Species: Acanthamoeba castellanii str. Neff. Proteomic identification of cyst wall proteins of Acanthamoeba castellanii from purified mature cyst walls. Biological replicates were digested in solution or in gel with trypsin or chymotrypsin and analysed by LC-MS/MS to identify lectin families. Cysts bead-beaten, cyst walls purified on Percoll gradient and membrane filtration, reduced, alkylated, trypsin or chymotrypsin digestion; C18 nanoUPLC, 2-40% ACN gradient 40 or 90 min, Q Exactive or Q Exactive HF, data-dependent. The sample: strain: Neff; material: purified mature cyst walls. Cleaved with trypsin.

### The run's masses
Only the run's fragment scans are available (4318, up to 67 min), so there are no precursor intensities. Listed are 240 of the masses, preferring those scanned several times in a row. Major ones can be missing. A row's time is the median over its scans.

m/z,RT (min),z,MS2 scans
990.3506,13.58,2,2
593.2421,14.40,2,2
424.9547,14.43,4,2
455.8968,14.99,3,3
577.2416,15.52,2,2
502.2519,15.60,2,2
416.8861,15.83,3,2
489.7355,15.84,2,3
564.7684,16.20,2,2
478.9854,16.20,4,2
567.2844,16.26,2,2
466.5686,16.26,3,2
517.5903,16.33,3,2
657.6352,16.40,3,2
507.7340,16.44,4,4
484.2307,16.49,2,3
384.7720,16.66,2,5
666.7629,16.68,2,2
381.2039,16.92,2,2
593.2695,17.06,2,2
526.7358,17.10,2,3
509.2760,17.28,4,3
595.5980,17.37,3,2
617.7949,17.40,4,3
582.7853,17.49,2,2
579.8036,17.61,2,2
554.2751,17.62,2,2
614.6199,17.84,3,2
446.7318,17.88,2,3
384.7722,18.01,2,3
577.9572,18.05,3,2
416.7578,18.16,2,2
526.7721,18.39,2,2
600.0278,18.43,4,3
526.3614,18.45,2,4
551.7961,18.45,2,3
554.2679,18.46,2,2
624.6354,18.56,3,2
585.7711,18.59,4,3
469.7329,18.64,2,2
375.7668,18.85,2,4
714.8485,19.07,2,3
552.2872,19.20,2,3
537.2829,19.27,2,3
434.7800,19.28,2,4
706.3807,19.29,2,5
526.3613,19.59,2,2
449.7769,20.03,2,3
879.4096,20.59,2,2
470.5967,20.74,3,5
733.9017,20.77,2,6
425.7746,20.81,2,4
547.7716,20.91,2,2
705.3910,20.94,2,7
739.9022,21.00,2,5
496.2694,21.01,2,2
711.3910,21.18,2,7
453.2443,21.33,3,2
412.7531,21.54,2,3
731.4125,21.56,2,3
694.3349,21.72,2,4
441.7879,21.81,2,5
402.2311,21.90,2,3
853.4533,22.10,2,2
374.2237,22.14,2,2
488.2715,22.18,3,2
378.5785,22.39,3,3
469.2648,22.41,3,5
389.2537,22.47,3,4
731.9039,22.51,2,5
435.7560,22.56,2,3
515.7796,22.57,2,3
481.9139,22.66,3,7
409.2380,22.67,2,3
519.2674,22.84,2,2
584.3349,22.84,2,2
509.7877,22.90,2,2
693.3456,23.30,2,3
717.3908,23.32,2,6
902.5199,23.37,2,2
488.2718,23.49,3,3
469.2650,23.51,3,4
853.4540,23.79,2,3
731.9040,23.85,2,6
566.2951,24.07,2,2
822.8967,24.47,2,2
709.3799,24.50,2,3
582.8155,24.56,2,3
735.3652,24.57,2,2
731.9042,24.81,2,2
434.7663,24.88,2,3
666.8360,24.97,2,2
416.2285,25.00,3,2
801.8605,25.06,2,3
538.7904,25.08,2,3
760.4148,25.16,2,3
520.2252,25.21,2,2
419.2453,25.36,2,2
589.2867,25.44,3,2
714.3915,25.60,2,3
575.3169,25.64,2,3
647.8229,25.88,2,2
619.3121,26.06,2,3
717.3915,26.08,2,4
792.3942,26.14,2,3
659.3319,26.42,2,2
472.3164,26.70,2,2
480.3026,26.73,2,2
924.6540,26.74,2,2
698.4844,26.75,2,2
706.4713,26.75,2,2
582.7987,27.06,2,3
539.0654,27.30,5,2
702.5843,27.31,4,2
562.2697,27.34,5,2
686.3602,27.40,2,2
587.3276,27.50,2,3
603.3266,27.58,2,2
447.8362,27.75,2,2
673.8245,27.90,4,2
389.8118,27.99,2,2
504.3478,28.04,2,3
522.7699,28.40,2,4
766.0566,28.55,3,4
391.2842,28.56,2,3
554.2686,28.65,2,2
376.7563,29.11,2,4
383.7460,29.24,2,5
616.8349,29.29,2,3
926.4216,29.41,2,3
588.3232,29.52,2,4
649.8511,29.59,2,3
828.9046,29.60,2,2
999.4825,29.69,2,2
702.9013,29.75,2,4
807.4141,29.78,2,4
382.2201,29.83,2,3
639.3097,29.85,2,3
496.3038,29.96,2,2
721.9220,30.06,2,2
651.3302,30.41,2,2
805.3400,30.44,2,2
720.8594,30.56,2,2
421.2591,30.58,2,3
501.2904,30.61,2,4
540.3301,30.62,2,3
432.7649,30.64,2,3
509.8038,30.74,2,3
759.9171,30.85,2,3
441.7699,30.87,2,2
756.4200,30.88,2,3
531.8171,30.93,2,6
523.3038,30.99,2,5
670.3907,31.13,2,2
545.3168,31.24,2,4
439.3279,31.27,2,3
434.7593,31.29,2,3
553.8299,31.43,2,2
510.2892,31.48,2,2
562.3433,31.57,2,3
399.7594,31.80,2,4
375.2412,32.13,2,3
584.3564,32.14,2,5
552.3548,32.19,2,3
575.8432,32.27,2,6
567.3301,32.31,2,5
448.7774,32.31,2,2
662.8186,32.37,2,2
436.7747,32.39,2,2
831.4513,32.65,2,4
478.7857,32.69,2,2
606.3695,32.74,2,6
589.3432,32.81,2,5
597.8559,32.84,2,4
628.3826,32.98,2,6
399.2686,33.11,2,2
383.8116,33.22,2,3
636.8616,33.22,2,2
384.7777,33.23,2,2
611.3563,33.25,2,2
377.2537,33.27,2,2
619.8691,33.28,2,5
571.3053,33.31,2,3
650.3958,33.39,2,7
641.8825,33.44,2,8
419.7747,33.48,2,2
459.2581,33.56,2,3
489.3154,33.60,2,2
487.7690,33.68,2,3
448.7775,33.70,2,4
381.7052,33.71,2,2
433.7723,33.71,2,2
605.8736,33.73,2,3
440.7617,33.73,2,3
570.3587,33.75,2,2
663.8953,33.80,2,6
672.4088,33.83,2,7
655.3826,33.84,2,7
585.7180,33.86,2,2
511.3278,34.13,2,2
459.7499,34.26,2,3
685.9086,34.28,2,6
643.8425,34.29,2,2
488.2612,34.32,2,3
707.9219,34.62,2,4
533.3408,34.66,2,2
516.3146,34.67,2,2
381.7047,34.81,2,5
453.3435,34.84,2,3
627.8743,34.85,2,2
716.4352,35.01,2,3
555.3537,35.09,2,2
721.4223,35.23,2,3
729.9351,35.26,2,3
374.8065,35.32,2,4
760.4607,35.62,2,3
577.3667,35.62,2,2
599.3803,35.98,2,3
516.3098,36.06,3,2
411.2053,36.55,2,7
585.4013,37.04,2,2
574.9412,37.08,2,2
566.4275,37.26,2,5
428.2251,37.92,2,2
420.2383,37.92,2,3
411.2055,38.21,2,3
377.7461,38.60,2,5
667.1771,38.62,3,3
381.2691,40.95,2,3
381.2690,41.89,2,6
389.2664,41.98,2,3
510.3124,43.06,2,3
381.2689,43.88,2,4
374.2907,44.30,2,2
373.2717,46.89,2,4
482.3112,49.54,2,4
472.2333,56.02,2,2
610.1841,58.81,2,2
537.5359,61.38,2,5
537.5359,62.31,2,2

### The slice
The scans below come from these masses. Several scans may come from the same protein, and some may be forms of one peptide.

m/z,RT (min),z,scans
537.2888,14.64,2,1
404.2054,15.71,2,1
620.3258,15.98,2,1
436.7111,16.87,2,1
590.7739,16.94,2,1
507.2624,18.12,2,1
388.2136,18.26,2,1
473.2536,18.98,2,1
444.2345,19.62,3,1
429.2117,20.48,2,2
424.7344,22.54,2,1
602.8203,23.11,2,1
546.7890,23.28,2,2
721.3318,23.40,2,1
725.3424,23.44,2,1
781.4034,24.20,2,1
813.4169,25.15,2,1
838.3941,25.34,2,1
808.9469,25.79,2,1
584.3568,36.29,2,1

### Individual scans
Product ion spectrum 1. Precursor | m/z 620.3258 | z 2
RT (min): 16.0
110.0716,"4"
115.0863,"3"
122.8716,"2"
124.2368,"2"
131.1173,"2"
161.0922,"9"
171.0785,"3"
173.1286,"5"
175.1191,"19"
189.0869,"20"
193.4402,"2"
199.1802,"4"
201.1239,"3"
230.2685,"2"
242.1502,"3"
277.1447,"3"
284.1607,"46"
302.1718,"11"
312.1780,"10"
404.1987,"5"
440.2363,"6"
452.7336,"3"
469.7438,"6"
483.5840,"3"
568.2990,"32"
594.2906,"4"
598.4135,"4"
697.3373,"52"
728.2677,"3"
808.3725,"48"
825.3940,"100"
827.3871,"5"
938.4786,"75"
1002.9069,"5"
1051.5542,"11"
Assignment: TSIIQEQQHR
Posterior probability: 99%
Protein: 40S ribosomal protein S4 (ACA1_097000, L8GJ32)
Explained peaks: {"825.3940": "y6", "938.4786": "y7", "697.3373": "y5", "808.3725": "y6-17", "284.1607": "b3-18", "568.2990": "y4", "189.0869": "b2", "175.1191": "y1", "1051.5542": "y8", "302.1718": "b3", "312.1780": "y2", "161.0922": "a2", "440.2363": "y3", "469.7438": "y7^2", "173.1286": "int(SI-28)", "404.1987": "y6-18^2", "110.0716": "immonium H", "242.1502": "int(IQ)", "171.0785": "b2-18", "201.1239": "int(SI)"}

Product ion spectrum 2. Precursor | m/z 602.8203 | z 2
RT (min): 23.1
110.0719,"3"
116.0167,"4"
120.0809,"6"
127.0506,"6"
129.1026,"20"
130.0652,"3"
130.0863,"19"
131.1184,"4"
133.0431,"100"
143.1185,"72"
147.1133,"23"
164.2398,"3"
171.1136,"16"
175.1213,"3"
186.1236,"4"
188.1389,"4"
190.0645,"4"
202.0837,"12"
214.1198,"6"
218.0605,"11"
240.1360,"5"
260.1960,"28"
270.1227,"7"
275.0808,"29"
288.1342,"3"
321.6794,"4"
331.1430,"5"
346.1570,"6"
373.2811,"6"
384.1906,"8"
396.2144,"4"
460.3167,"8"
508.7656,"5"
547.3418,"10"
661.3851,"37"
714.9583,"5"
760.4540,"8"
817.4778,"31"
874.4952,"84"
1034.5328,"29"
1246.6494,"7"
Assignment: GLC[Carbamidomethyl]GGVNSSIIK
Posterior probability: 99%
Protein: F-ATPase gamma subunit (ACA1_314000, L8GG83)
Explained peaks: {"133.0431": "immonium C(cam)", "874.4952": "y9", "143.1185": "a2", "661.3851": "y6", "817.4778": "y8", "275.0808": "int(C[Carbamidomethyl]GG)", "1034.5328": "y10", "260.1960": "y2", "147.1133": "y1", "129.1026": "y1-18", "130.0863": "y1-17", "171.1136": "b2", "202.0837": "int(NS)", "218.0605": "int(C[Carbamidomethyl]G)", "547.3418": "y5", "760.4540": "y7", "460.3167": "y4", "373.2811": "y3", "214.1198": "int(VN)", "508.7656": "y10-18^2", "331.1430": "b3", "186.1236": "int(VN-28)", "190.0645": "int(C[Carbamidomethyl]G-28)"}

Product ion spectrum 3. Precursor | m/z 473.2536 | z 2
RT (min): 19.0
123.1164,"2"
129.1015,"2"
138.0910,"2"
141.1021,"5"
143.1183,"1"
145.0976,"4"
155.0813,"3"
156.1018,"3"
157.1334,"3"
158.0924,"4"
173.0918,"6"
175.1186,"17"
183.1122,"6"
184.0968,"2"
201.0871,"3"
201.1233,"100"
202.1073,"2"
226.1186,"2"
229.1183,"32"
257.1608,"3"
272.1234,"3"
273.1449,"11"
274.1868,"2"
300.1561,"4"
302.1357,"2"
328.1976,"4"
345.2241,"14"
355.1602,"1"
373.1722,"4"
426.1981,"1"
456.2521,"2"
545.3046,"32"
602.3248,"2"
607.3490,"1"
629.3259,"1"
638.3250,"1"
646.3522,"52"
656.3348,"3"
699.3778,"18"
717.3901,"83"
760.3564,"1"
Assignment: DLATAEAVR
Posterior probability: 95%
Protein: Inner membrane component domain-containing protein (ACA1_289930, L8HJ72)
Explained peaks: {"201.1233": "a2", "717.3901": "y7", "646.3522": "y6", "229.1183": "b2", "545.3046": "y5", "699.3778": "y7-18", "175.1186": "y1", "345.2241": "y3", "173.0918": "int(AT)", "373.1722": "int(ATAE)", "300.1561": "b3", "145.0976": "int(AT-28)", "158.0924": "y1-17", "328.1976": "y3-17", "201.0871": "int(AE)", "155.0813": "int(AT-18)", "257.1608": "y2-17", "272.1234": "int(AEA)", "274.1868": "y2", "456.2521": "y4-18", "302.1357": "int(TAE)", "629.3259": "y6-17"}

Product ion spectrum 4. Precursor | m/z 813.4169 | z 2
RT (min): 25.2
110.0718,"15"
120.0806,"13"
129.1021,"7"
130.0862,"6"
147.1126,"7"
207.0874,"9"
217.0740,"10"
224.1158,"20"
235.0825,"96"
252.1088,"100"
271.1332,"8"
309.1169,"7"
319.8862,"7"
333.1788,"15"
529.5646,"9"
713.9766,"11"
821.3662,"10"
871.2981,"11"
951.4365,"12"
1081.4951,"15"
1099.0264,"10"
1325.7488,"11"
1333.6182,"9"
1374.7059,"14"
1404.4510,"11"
Assignment: NHPENTQLFLVGEK
Posterior probability: 90%
Protein: F-ATPase gamma subunit (ACA1_314000, L8GG83)
Explained peaks: {"252.1088": "b2", "235.0825": "b2-17", "224.1158": "a2", "333.1788": "y3", "110.0718": "immonium H", "1081.4951": "b9", "1374.7059": "y12", "120.0806": "immonium F", "821.3662": "b7", "129.1021": "y1-18", "147.1126": "y1", "130.0862": "y1-17"}

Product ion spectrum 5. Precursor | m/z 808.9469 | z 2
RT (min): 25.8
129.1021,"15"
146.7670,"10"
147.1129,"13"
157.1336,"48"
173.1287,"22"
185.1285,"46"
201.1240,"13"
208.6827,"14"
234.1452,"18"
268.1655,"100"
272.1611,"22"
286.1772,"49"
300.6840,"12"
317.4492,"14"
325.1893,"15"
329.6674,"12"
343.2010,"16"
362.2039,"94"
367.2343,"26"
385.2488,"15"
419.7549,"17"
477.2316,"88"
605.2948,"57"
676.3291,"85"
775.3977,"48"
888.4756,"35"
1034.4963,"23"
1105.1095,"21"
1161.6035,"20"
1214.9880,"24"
Assignment: AITVAATTIVAGAN[Deamidated]GASK
Posterior probability: 99%
Protein: Serine proteinase (ACA1_155550, L8H1H6)
Explained peaks: {"268.1655": "b3-18", "362.2039": "y4", "477.2316": "y5", "676.3291": "y8", "605.2948": "y7", "286.1772": "b3", "157.1336": "a2", "775.3977": "y9", "185.1285": "b2", "888.4756": "y10", "367.2343": "b4-18", "272.1611": "int(TVA)", "173.1287": "int(TV-28)", "1161.6035": "y13", "234.1452": "y2", "343.2010": "int(TVAA)", "129.1021": "y1-18", "385.2488": "b4", "147.1129": "y1", "201.1240": "int(TV)"}

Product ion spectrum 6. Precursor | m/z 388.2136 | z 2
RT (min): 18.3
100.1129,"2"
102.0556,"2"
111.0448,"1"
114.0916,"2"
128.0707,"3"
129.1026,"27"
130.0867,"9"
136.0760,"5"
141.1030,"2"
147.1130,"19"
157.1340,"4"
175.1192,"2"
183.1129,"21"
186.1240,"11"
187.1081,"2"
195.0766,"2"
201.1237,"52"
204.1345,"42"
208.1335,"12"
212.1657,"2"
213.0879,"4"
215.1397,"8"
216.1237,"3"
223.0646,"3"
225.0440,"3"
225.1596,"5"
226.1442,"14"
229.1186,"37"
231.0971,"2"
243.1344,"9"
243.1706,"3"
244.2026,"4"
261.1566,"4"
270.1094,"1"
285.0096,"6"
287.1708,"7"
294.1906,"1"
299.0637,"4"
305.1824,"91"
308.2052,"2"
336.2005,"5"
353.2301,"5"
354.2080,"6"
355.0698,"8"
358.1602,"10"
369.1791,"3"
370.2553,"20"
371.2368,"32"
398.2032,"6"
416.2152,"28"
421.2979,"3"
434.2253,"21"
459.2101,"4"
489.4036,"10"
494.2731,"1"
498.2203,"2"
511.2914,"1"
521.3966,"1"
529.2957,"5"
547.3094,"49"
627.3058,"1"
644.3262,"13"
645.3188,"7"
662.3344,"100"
Assignment: IDLETGK
Posterior probability: 99%
Protein: 40S ribosomal protein S4 (ACA1_097000, L8GJ32)
Explained peaks: {"662.3344": "y6", "305.1824": "y3", "201.1237": "a2", "547.3094": "y5", "204.1345": "y2", "229.1186": "b2", "416.2152": "y4-18", "129.1026": "y1-18", "434.2253": "y4", "147.1130": "y1", "644.3262": "y6-18", "186.1240": "y2-18", "358.1602": "int(DLE)", "130.0867": "y1-17", "243.1344": "int(LE)", "215.1397": "int(LE-28)", "287.1708": "y3-18", "529.2957": "y5-18", "213.0879": "int(ET-18)", "459.2101": "int(DLET)", "187.1081": "y2-17", "102.0556": "immonium E", "231.0971": "int(ET)"}

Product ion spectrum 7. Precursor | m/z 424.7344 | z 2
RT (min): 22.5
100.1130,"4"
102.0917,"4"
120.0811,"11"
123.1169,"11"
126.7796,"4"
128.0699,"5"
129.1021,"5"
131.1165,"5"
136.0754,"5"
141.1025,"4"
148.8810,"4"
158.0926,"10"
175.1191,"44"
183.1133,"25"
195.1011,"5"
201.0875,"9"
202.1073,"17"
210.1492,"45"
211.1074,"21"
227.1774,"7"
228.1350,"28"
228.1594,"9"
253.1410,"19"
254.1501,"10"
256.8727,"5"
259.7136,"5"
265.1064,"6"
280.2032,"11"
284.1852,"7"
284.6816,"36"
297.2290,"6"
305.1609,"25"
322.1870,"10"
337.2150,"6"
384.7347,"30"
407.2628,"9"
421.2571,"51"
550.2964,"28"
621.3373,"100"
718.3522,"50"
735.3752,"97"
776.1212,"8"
Assignment: LNAEVFR
Posterior probability: 99%
Protein: Ribosomal L18p/L5e family (ACA1_378220, L8GRC7)
Explained peaks: {"621.3373": "y5", "735.3752": "y6", "421.2571": "y3", "718.3522": "y6-17", "175.1191": "y1", "228.1350": "b2", "550.2964": "y4", "305.1609": "y2-17", "211.1074": "b2-17", "120.0811": "immonium F", "322.1870": "y2", "158.0926": "y1-17", "201.0875": "int(AE)"}

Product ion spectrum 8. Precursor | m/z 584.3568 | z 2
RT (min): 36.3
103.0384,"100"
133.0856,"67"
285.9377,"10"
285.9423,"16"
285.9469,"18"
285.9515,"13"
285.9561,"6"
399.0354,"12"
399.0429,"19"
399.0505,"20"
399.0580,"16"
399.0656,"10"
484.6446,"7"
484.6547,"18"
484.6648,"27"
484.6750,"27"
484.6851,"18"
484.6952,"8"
Assignment: not identified

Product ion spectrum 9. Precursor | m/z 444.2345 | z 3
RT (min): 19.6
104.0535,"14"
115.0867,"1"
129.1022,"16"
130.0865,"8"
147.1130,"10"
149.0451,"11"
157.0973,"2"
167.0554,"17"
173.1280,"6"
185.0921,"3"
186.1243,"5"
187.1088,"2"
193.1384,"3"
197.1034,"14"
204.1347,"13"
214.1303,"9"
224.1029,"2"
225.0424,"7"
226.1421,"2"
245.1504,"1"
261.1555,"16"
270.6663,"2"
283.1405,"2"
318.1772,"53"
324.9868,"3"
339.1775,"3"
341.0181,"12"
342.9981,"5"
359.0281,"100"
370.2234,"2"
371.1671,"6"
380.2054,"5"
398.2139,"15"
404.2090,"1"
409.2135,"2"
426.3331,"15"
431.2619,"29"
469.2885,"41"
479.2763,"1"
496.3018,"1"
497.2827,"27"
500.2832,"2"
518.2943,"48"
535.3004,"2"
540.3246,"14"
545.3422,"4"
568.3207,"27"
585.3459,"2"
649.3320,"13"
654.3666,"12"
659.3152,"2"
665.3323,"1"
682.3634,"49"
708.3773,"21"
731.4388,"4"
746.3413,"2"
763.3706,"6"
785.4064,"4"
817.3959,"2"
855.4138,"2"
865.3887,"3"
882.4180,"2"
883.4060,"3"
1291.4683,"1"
Assignment: GRPSVANMSLGGGK
Posterior probability: 99%
Protein: Serine proteinase (ACA1_155550, L8H1H6)
Explained peaks: {"318.1772": "y4", "682.3634": "b7", "518.2943": "y6", "469.2885": "a5", "431.2619": "y5", "497.2827": "b5", "568.3207": "b6", "261.1555": "y3", "129.1022": "y1-18", "398.2139": "b4", "540.3246": "a6", "197.1034": "b2-17", "104.0535": "immonium M", "649.3320": "y7", "204.1347": "y2", "654.3666": "a7", "147.1130": "y1", "214.1303": "b2", "130.0865": "y1-17", "763.3706": "y8", "186.1243": "y2-18", "380.2054": "b4-18", "883.4060": "b9-17", "185.0921": "int(PS)", "187.1088": "y2-17", "882.4180": "b9-18", "157.0973": "int(PS-28)", "817.3959": "y9-17", "500.2832": "y6-18", "479.2763": "b5-18", "665.3323": "b7-17"}

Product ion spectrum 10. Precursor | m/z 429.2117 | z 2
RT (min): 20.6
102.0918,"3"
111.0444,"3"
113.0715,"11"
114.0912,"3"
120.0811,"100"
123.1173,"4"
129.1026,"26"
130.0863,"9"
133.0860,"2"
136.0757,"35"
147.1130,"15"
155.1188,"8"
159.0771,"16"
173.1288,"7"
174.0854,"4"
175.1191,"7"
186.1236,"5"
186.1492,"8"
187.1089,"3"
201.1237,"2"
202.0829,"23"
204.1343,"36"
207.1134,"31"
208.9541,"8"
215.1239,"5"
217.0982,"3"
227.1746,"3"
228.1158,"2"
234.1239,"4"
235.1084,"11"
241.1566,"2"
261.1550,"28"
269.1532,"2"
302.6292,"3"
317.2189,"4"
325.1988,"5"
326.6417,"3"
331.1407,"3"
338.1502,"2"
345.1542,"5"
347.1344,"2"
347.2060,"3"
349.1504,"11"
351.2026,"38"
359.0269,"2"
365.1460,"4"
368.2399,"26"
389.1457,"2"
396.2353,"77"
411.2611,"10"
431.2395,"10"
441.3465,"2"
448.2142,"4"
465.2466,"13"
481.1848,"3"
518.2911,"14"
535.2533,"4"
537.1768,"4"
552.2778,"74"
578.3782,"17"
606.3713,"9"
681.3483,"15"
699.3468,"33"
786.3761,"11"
Assignment: ASFSNFGK
Posterior probability: 99%
Protein: Serine proteinase (ACA1_155550, L8H1H6)
Explained peaks: {"120.0811": "immonium F", "552.2778": "y5", "351.2026": "y3", "204.1343": "y2", "699.3468": "y6", "207.1134": "int(SF-28)", "129.1026": "y1-18", "202.0829": "int(SN)", "159.0771": "b2", "147.1130": "y1", "465.2466": "y4", "786.3761": "y7", "349.1504": "int(FSN)", "235.1084": "int(SF)", "130.0863": "y1-17", "186.1236": "y2-18", "535.2533": "y5-17", "217.0982": "int(SF-18)", "187.1089": "y2-17", "331.1407": "int(FSN-18)"}

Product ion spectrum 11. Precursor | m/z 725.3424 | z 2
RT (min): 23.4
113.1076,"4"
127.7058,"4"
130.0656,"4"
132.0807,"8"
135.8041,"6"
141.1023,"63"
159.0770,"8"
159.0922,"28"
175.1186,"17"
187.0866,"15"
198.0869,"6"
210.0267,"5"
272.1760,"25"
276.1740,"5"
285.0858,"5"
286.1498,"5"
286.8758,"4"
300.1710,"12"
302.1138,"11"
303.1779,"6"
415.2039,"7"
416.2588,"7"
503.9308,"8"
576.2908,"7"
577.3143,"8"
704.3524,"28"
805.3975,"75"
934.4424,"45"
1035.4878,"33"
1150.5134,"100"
Assignment: LWDTETGAC[Carbamidomethyl]IQR
Posterior probability: 99%
Protein: Pre-mRNA-processing factor 17 (ACA1_364500, L8GMD9)
Explained peaks: {"1150.5134": "y10", "805.3975": "y7", "934.4424": "y8", "1035.4878": "y9", "704.3524": "y6", "159.0922": "immonium W", "272.1760": "a2", "175.1186": "y1", "300.1710": "b2", "302.1138": "int(WD)", "159.0770": "int(TG)", "416.2588": "y3", "576.2908": "y4", "303.1779": "y2", "286.1498": "y2-17"}

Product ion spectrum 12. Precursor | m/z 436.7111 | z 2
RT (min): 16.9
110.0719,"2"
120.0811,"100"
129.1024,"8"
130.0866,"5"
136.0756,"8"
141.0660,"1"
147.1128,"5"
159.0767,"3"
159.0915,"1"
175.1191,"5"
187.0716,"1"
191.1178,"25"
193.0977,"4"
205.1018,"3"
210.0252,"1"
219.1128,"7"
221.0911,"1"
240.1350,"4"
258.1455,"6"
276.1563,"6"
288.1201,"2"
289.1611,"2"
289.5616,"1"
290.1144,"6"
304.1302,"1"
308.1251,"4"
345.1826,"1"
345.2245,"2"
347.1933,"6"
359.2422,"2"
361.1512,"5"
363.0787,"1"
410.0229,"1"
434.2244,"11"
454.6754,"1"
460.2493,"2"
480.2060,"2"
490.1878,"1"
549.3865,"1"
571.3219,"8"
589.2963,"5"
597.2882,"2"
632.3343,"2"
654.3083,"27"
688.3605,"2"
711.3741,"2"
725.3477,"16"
Assignment: FAGYSAEK
Posterior probability: 99%
Protein: Ribosomal L18p/L5e family (ACA1_378220, L8GRC7)
Explained peaks: {"120.0811": "immonium F", "654.3083": "y6", "191.1178": "a2", "725.3477": "y7", "434.2244": "y4", "136.0756": "immonium Y", "129.1024": "y1-18", "219.1128": "b2", "276.1563": "y2", "347.1933": "y3", "258.1455": "y2-18", "290.1144": "int(GYS-18)", "147.1128": "y1", "130.0866": "y1-17", "308.1251": "int(GYS)", "193.0977": "int(GY-28)", "159.0767": "int(SA)", "597.2882": "y5", "288.1201": "int(SAE)", "221.0911": "int(GY)", "141.0660": "int(SA-18)"}

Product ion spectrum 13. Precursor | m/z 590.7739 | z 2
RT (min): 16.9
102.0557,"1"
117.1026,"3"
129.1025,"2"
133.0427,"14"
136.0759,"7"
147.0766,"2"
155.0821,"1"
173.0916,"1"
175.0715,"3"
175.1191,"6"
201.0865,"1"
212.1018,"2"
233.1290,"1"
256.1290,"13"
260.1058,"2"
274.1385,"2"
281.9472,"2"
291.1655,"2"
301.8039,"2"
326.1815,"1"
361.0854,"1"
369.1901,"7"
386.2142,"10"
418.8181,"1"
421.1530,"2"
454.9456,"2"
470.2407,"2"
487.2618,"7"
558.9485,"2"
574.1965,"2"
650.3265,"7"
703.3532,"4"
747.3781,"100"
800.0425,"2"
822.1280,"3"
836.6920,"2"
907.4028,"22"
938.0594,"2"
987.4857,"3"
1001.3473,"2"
Assignment: SSVC[Carbamidomethyl]PYTPNR
Posterior probability: 99%
Protein: Serine proteinase (ACA1_155550, L8H1H6)
Explained peaks: {"747.3781": "y6", "907.4028": "y7", "133.0427": "immonium C(cam)", "256.1290": "b3-18", "386.2142": "y3", "136.0759": "immonium Y", "369.1901": "y3-17", "487.2618": "y4", "650.3265": "y5", "175.1191": "y1", "175.0715": "b2", "147.0766": "a2", "274.1385": "b3", "421.1530": "int(C[Carbamidomethyl]PY)", "212.1018": "int(PN)", "470.2407": "y4-17", "260.1058": "int(VC[Carbamidomethyl])"}

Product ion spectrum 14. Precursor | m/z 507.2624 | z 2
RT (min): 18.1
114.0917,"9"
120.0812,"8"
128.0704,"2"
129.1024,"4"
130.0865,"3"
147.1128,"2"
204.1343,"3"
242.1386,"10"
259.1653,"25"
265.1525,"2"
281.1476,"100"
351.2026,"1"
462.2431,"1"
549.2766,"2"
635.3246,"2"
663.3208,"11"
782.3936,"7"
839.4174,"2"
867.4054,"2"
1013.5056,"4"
Relative to scan 10, this peptide measures about 156.10 Da heavier. Shared peaks include scan 10's y1, y2 and y3.
Assignment: RASFSNFGK
Posterior probability: 95%
Protein: Serine proteinase (ACA1_155550, L8H1H6)
Explained peaks: {"663.3208": "b6", "120.0812": "immonium F", "129.1024": "y1-18", "204.1343": "y2", "130.0865": "y1-17", "635.3246": "a6", "147.1128": "y1", "867.4054": "b8", "839.4174": "a8", "549.2766": "b5", "462.2431": "b4", "351.2026": "y3"}

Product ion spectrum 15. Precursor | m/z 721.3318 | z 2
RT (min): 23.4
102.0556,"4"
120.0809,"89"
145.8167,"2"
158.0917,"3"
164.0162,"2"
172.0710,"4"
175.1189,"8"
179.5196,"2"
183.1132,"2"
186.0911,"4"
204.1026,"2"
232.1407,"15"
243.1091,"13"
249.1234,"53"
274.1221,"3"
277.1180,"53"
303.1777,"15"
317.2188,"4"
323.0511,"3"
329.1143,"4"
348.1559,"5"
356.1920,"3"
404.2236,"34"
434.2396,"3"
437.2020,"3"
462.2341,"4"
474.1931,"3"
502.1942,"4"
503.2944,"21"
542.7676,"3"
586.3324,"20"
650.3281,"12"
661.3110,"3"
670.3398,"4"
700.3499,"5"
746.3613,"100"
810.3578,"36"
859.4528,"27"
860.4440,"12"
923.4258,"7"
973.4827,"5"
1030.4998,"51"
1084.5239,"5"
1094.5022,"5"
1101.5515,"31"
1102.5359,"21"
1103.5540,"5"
Assignment: FEAGNLC[Carbamidomethyl]M[Oxidation]VTAGR
Posterior probability: 99%
Protein: 40S ribosomal protein S4 (ACA1_097000, L8GJ32)
Explained peaks: {"746.3613": "y7-64", "120.0809": "immonium F", "277.1180": "b2", "249.1234": "a2", "810.3578": "y7", "404.2236": "y4", "1101.5515": "y11-64", "503.2944": "y5", "586.3324": "y6-64", "232.1407": "y2", "303.1777": "y3", "243.1091": "int(AGN)", "650.3281": "y6", "175.1189": "y1", "1094.5022": "y10", "973.4827": "y9-64", "348.1559": "b3", "502.1942": "b5-17", "172.0710": "int(GN)", "102.0556": "immonium E", "158.0917": "y1-17", "356.1920": "int(AGNL)", "274.1221": "int(LC[Carbamidomethyl])"}

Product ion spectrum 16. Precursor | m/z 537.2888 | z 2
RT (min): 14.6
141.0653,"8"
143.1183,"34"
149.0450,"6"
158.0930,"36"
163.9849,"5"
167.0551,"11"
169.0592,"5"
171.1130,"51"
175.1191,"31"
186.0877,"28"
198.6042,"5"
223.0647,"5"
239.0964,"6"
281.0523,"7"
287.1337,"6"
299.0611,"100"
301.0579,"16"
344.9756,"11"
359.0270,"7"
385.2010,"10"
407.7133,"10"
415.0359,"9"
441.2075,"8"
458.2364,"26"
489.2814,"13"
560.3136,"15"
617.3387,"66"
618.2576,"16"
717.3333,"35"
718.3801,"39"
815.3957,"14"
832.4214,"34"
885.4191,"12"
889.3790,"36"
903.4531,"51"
Assignment: VAANTGATNVR
Posterior probability: 99%
Protein: N-acetylglucosaminylphosphatidylinositol deacetylase (ACA1_391200, L8GPC9)
Explained peaks: {"617.3387": "y6", "903.4531": "y9", "171.1130": "b2", "718.3801": "y7", "158.0930": "y1-17", "143.1183": "a2", "832.4214": "y8", "175.1191": "y1", "186.0877": "int(AN)", "560.3136": "y5", "815.3957": "y8-17", "489.2814": "y4", "407.7133": "y8-18^2", "287.1337": "int(ANT)"}

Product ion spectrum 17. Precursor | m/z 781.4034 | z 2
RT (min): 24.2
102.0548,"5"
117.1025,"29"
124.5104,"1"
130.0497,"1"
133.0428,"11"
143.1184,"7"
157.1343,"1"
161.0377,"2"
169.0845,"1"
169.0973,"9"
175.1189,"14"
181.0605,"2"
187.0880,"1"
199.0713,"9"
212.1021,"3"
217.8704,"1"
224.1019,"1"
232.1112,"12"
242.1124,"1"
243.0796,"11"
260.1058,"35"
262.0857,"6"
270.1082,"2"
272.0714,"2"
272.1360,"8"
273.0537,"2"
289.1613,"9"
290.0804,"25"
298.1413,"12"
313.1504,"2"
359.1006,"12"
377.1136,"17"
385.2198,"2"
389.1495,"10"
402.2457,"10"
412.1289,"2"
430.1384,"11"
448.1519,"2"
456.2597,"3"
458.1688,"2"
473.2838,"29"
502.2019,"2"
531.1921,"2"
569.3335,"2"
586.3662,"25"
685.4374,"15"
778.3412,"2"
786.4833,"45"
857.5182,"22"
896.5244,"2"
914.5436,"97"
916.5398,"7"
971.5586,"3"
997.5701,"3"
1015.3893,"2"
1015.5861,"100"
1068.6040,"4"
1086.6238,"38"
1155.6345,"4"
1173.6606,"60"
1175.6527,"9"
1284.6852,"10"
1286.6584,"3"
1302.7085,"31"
Assignment: VC[Carbamidomethyl]ESATGATVIALNR
Posterior probability: 99%
Protein: Uncharacterized protein (ACA1_062500, L8GX19)
Explained peaks: {"1015.5861": "y10", "914.5436": "y9", "1173.6606": "y12", "786.4833": "y7", "1086.6238": "y11", "260.1058": "b2", "1302.7085": "y13", "473.2838": "y4", "586.3662": "y5", "290.0804": "int(C[Carbamidomethyl]E)", "857.5182": "y8", "377.1136": "int(C[Carbamidomethyl]ES)", "685.4374": "y6", "175.1189": "y1", "359.1006": "int(C[Carbamidomethyl]ES-18)", "232.1112": "a2", "133.0428": "immonium C(cam)", "1284.6852": "y13-18", "402.2457": "y3", "389.1495": "b3", "289.1613": "y2", "272.1360": "y2-17", "262.0857": "int(C[Carbamidomethyl]E-28)", "102.0548": "immonium E", "1155.6345": "y12-18", "1068.6040": "y11-18", "997.5701": "y10-18", "456.2597": "y4-17", "896.5244": "y9-18", "448.1519": "int(C[Carbamidomethyl]ESA)", "458.1688": "b4-18", "385.2198": "y3-17", "569.3335": "y5-17", "272.0714": "int(C[Carbamidomethyl]E-18)"}

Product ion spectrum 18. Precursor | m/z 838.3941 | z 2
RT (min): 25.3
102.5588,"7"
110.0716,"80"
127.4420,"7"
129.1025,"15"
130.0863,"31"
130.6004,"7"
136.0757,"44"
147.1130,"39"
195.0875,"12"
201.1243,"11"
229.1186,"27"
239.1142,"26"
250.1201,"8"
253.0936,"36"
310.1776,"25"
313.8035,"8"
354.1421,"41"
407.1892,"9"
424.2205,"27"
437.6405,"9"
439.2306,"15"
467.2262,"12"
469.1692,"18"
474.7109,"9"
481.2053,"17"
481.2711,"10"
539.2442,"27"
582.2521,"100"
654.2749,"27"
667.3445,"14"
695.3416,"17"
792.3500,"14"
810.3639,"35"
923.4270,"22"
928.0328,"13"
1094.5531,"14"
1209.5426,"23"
Assignment: IDTHDIDLVDDNYK
Posterior probability: 99%
Protein: Serine proteinase (ACA1_155550, L8H1H6)
Explained peaks: {"582.2521": "b5", "110.0716": "immonium H", "136.0757": "immonium Y", "354.1421": "int(DTH)", "147.1130": "y1", "253.0936": "int(HD)", "810.3639": "b7", "130.0863": "y1-17", "424.2205": "y3", "229.1186": "b2", "539.2442": "y4", "654.2749": "y5", "239.1142": "int(TH)", "310.1776": "y2", "469.1692": "int(DTHD)", "695.3416": "b6", "481.2053": "int(HDID)", "439.2306": "a4", "129.1025": "y1-18", "792.3500": "b7-18", "667.3445": "a6", "467.2262": "b4", "201.1243": "a2", "407.1892": "y3-17"}

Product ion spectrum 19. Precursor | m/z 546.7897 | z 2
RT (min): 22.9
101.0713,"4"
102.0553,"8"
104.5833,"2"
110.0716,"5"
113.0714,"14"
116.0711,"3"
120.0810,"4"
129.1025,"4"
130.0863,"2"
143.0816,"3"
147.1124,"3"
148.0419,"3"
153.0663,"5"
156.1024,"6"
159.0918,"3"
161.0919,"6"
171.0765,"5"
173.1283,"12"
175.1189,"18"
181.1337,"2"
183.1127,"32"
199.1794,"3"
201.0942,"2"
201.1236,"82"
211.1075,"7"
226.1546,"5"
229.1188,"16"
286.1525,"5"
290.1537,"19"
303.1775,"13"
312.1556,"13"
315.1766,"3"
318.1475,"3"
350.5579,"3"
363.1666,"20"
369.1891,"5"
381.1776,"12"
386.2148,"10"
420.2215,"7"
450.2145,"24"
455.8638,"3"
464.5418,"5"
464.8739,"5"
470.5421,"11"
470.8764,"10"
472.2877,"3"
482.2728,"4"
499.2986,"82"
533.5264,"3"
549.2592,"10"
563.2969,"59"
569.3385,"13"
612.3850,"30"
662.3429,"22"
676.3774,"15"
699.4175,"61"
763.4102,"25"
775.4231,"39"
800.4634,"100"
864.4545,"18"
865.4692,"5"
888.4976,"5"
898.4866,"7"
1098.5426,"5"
Assignment: EVTSILM[Oxidation]QR
Posterior probability: 99%
Protein: 40S ribosomal protein S4 (ACA1_097000, L8GJ32)
Explained peaks: {"800.4634": "y7-64", "201.1236": "a2", "499.2986": "y4-64", "699.4175": "y6-64", "563.2969": "y4", "612.3850": "y5-64", "763.4102": "y6", "450.2145": "y3", "175.1189": "y1", "864.4545": "y7", "229.1188": "b2", "676.3774": "y5", "303.1775": "y2", "312.1556": "b3-18", "386.2148": "y3-64", "102.0553": "a1", "211.1075": "b2-18", "286.1525": "y2-17", "101.0713": "immonium Q", "482.2728": "y8^2"}

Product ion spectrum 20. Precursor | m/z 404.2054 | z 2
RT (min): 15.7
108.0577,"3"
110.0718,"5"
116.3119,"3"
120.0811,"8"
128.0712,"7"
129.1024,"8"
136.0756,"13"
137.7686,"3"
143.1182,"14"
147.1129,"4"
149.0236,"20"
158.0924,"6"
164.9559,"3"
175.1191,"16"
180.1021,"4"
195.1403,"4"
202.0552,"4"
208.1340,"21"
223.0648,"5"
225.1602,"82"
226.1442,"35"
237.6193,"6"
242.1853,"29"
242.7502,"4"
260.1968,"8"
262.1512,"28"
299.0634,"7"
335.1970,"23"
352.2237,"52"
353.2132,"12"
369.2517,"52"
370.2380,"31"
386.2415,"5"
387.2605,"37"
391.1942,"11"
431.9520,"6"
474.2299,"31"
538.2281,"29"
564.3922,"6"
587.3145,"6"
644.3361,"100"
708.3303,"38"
Assignment: VGLM[Oxidation]ESR
Posterior probability: 99%
Protein: 40S ribosomal protein S4 (ACA1_097000, L8GJ32)
Explained peaks: {"644.3361": "y6-64", "708.3303": "y6", "474.2299": "y4-64", "242.1853": "a3", "538.2281": "y4", "262.1512": "y2", "175.1191": "y1", "391.1942": "y3", "129.1024": "a2", "587.3145": "y5-64", "158.0924": "y1-17"}

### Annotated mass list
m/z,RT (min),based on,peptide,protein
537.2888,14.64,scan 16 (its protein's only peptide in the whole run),VAANTGATNVR,N-acetylglucosaminylphosphatidylinositol deacetylase (L8GPC9) (rests on one peptide)
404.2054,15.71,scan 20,VGLM[Oxidation]ESR,40S ribosomal protein S4 (L8GJ32)
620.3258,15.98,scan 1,TSIIQEQQHR,40S ribosomal protein S4 (L8GJ32)
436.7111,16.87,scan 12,FAGYSAEK,Ribosomal L18p/L5e family (L8GRC7)
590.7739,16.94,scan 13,SSVC[Carbamidomethyl]PYTPNR,Serine proteinase (L8H1H6)
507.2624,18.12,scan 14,RASFSNFGK,Serine proteinase (L8H1H6)
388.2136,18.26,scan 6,IDLETGK,40S ribosomal protein S4 (L8GJ32)
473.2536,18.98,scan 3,DLATAEAVR,Inner membrane component domain-containing protein (L8HJ72)
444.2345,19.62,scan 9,GRPSVANMSLGGGK,Serine proteinase (L8H1H6)
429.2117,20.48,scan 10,ASFSNFGK,Serine proteinase (L8H1H6)
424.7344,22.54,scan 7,LNAEVFR,Ribosomal L18p/L5e family (L8GRC7)
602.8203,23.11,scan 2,GLC[Carbamidomethyl]GGVNSSIIK,F-ATPase gamma subunit (L8GG83)
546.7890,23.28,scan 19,EVTSILM[Oxidation]QR,40S ribosomal protein S4 (L8GJ32)
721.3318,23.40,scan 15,FEAGNLC[Carbamidomethyl]M[Oxidation]VTAGR,40S ribosomal protein S4 (L8GJ32)
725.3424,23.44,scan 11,LWDTETGAC[Carbamidomethyl]IQR,Pre-mRNA-processing factor 17 (L8GMD9)
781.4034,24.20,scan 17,VC[Carbamidomethyl]ESATGATVIALNR,Uncharacterized protein (L8GX19)
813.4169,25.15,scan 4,NHPENTQLFLVGEK,F-ATPase gamma subunit (L8GG83)
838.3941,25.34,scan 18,IDTHDIDLVDDNYK,Serine proteinase (L8H1H6)
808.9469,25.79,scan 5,AITVAATTIVAGAN[Deamidated]GASK,Serine proteinase (L8H1H6)
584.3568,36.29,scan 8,unknown,-

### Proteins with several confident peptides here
- Scans 1, 6, 15, 19 and 20: 5 peptides of 40S ribosomal protein S4 (ACA1_097000, L8GJ32). These scans cover residues 38-46, 140-146, 153-165, 170-176 and 224-233 of its 242 residues.
- Scans 2 and 4: 2 peptides of F-ATPase gamma subunit (ACA1_314000, L8GG83). These scans cover residues 124-135 and 143-156 of its 300 residues.
- Scans 5, 9, 10, 13, 14 and 18: 6 peptides of Serine proteinase (ACA1_155550, L8H1H6). These scans cover residues 78-91, 191-204, 244-261, 264-272 and 352-361 of its 367 residues.
- Scans 7 and 12: 2 peptides of Ribosomal L18p/L5e family (ACA1_378220, L8GRC7). These scans cover residues 181-188 and 191-197 of its 291 residues.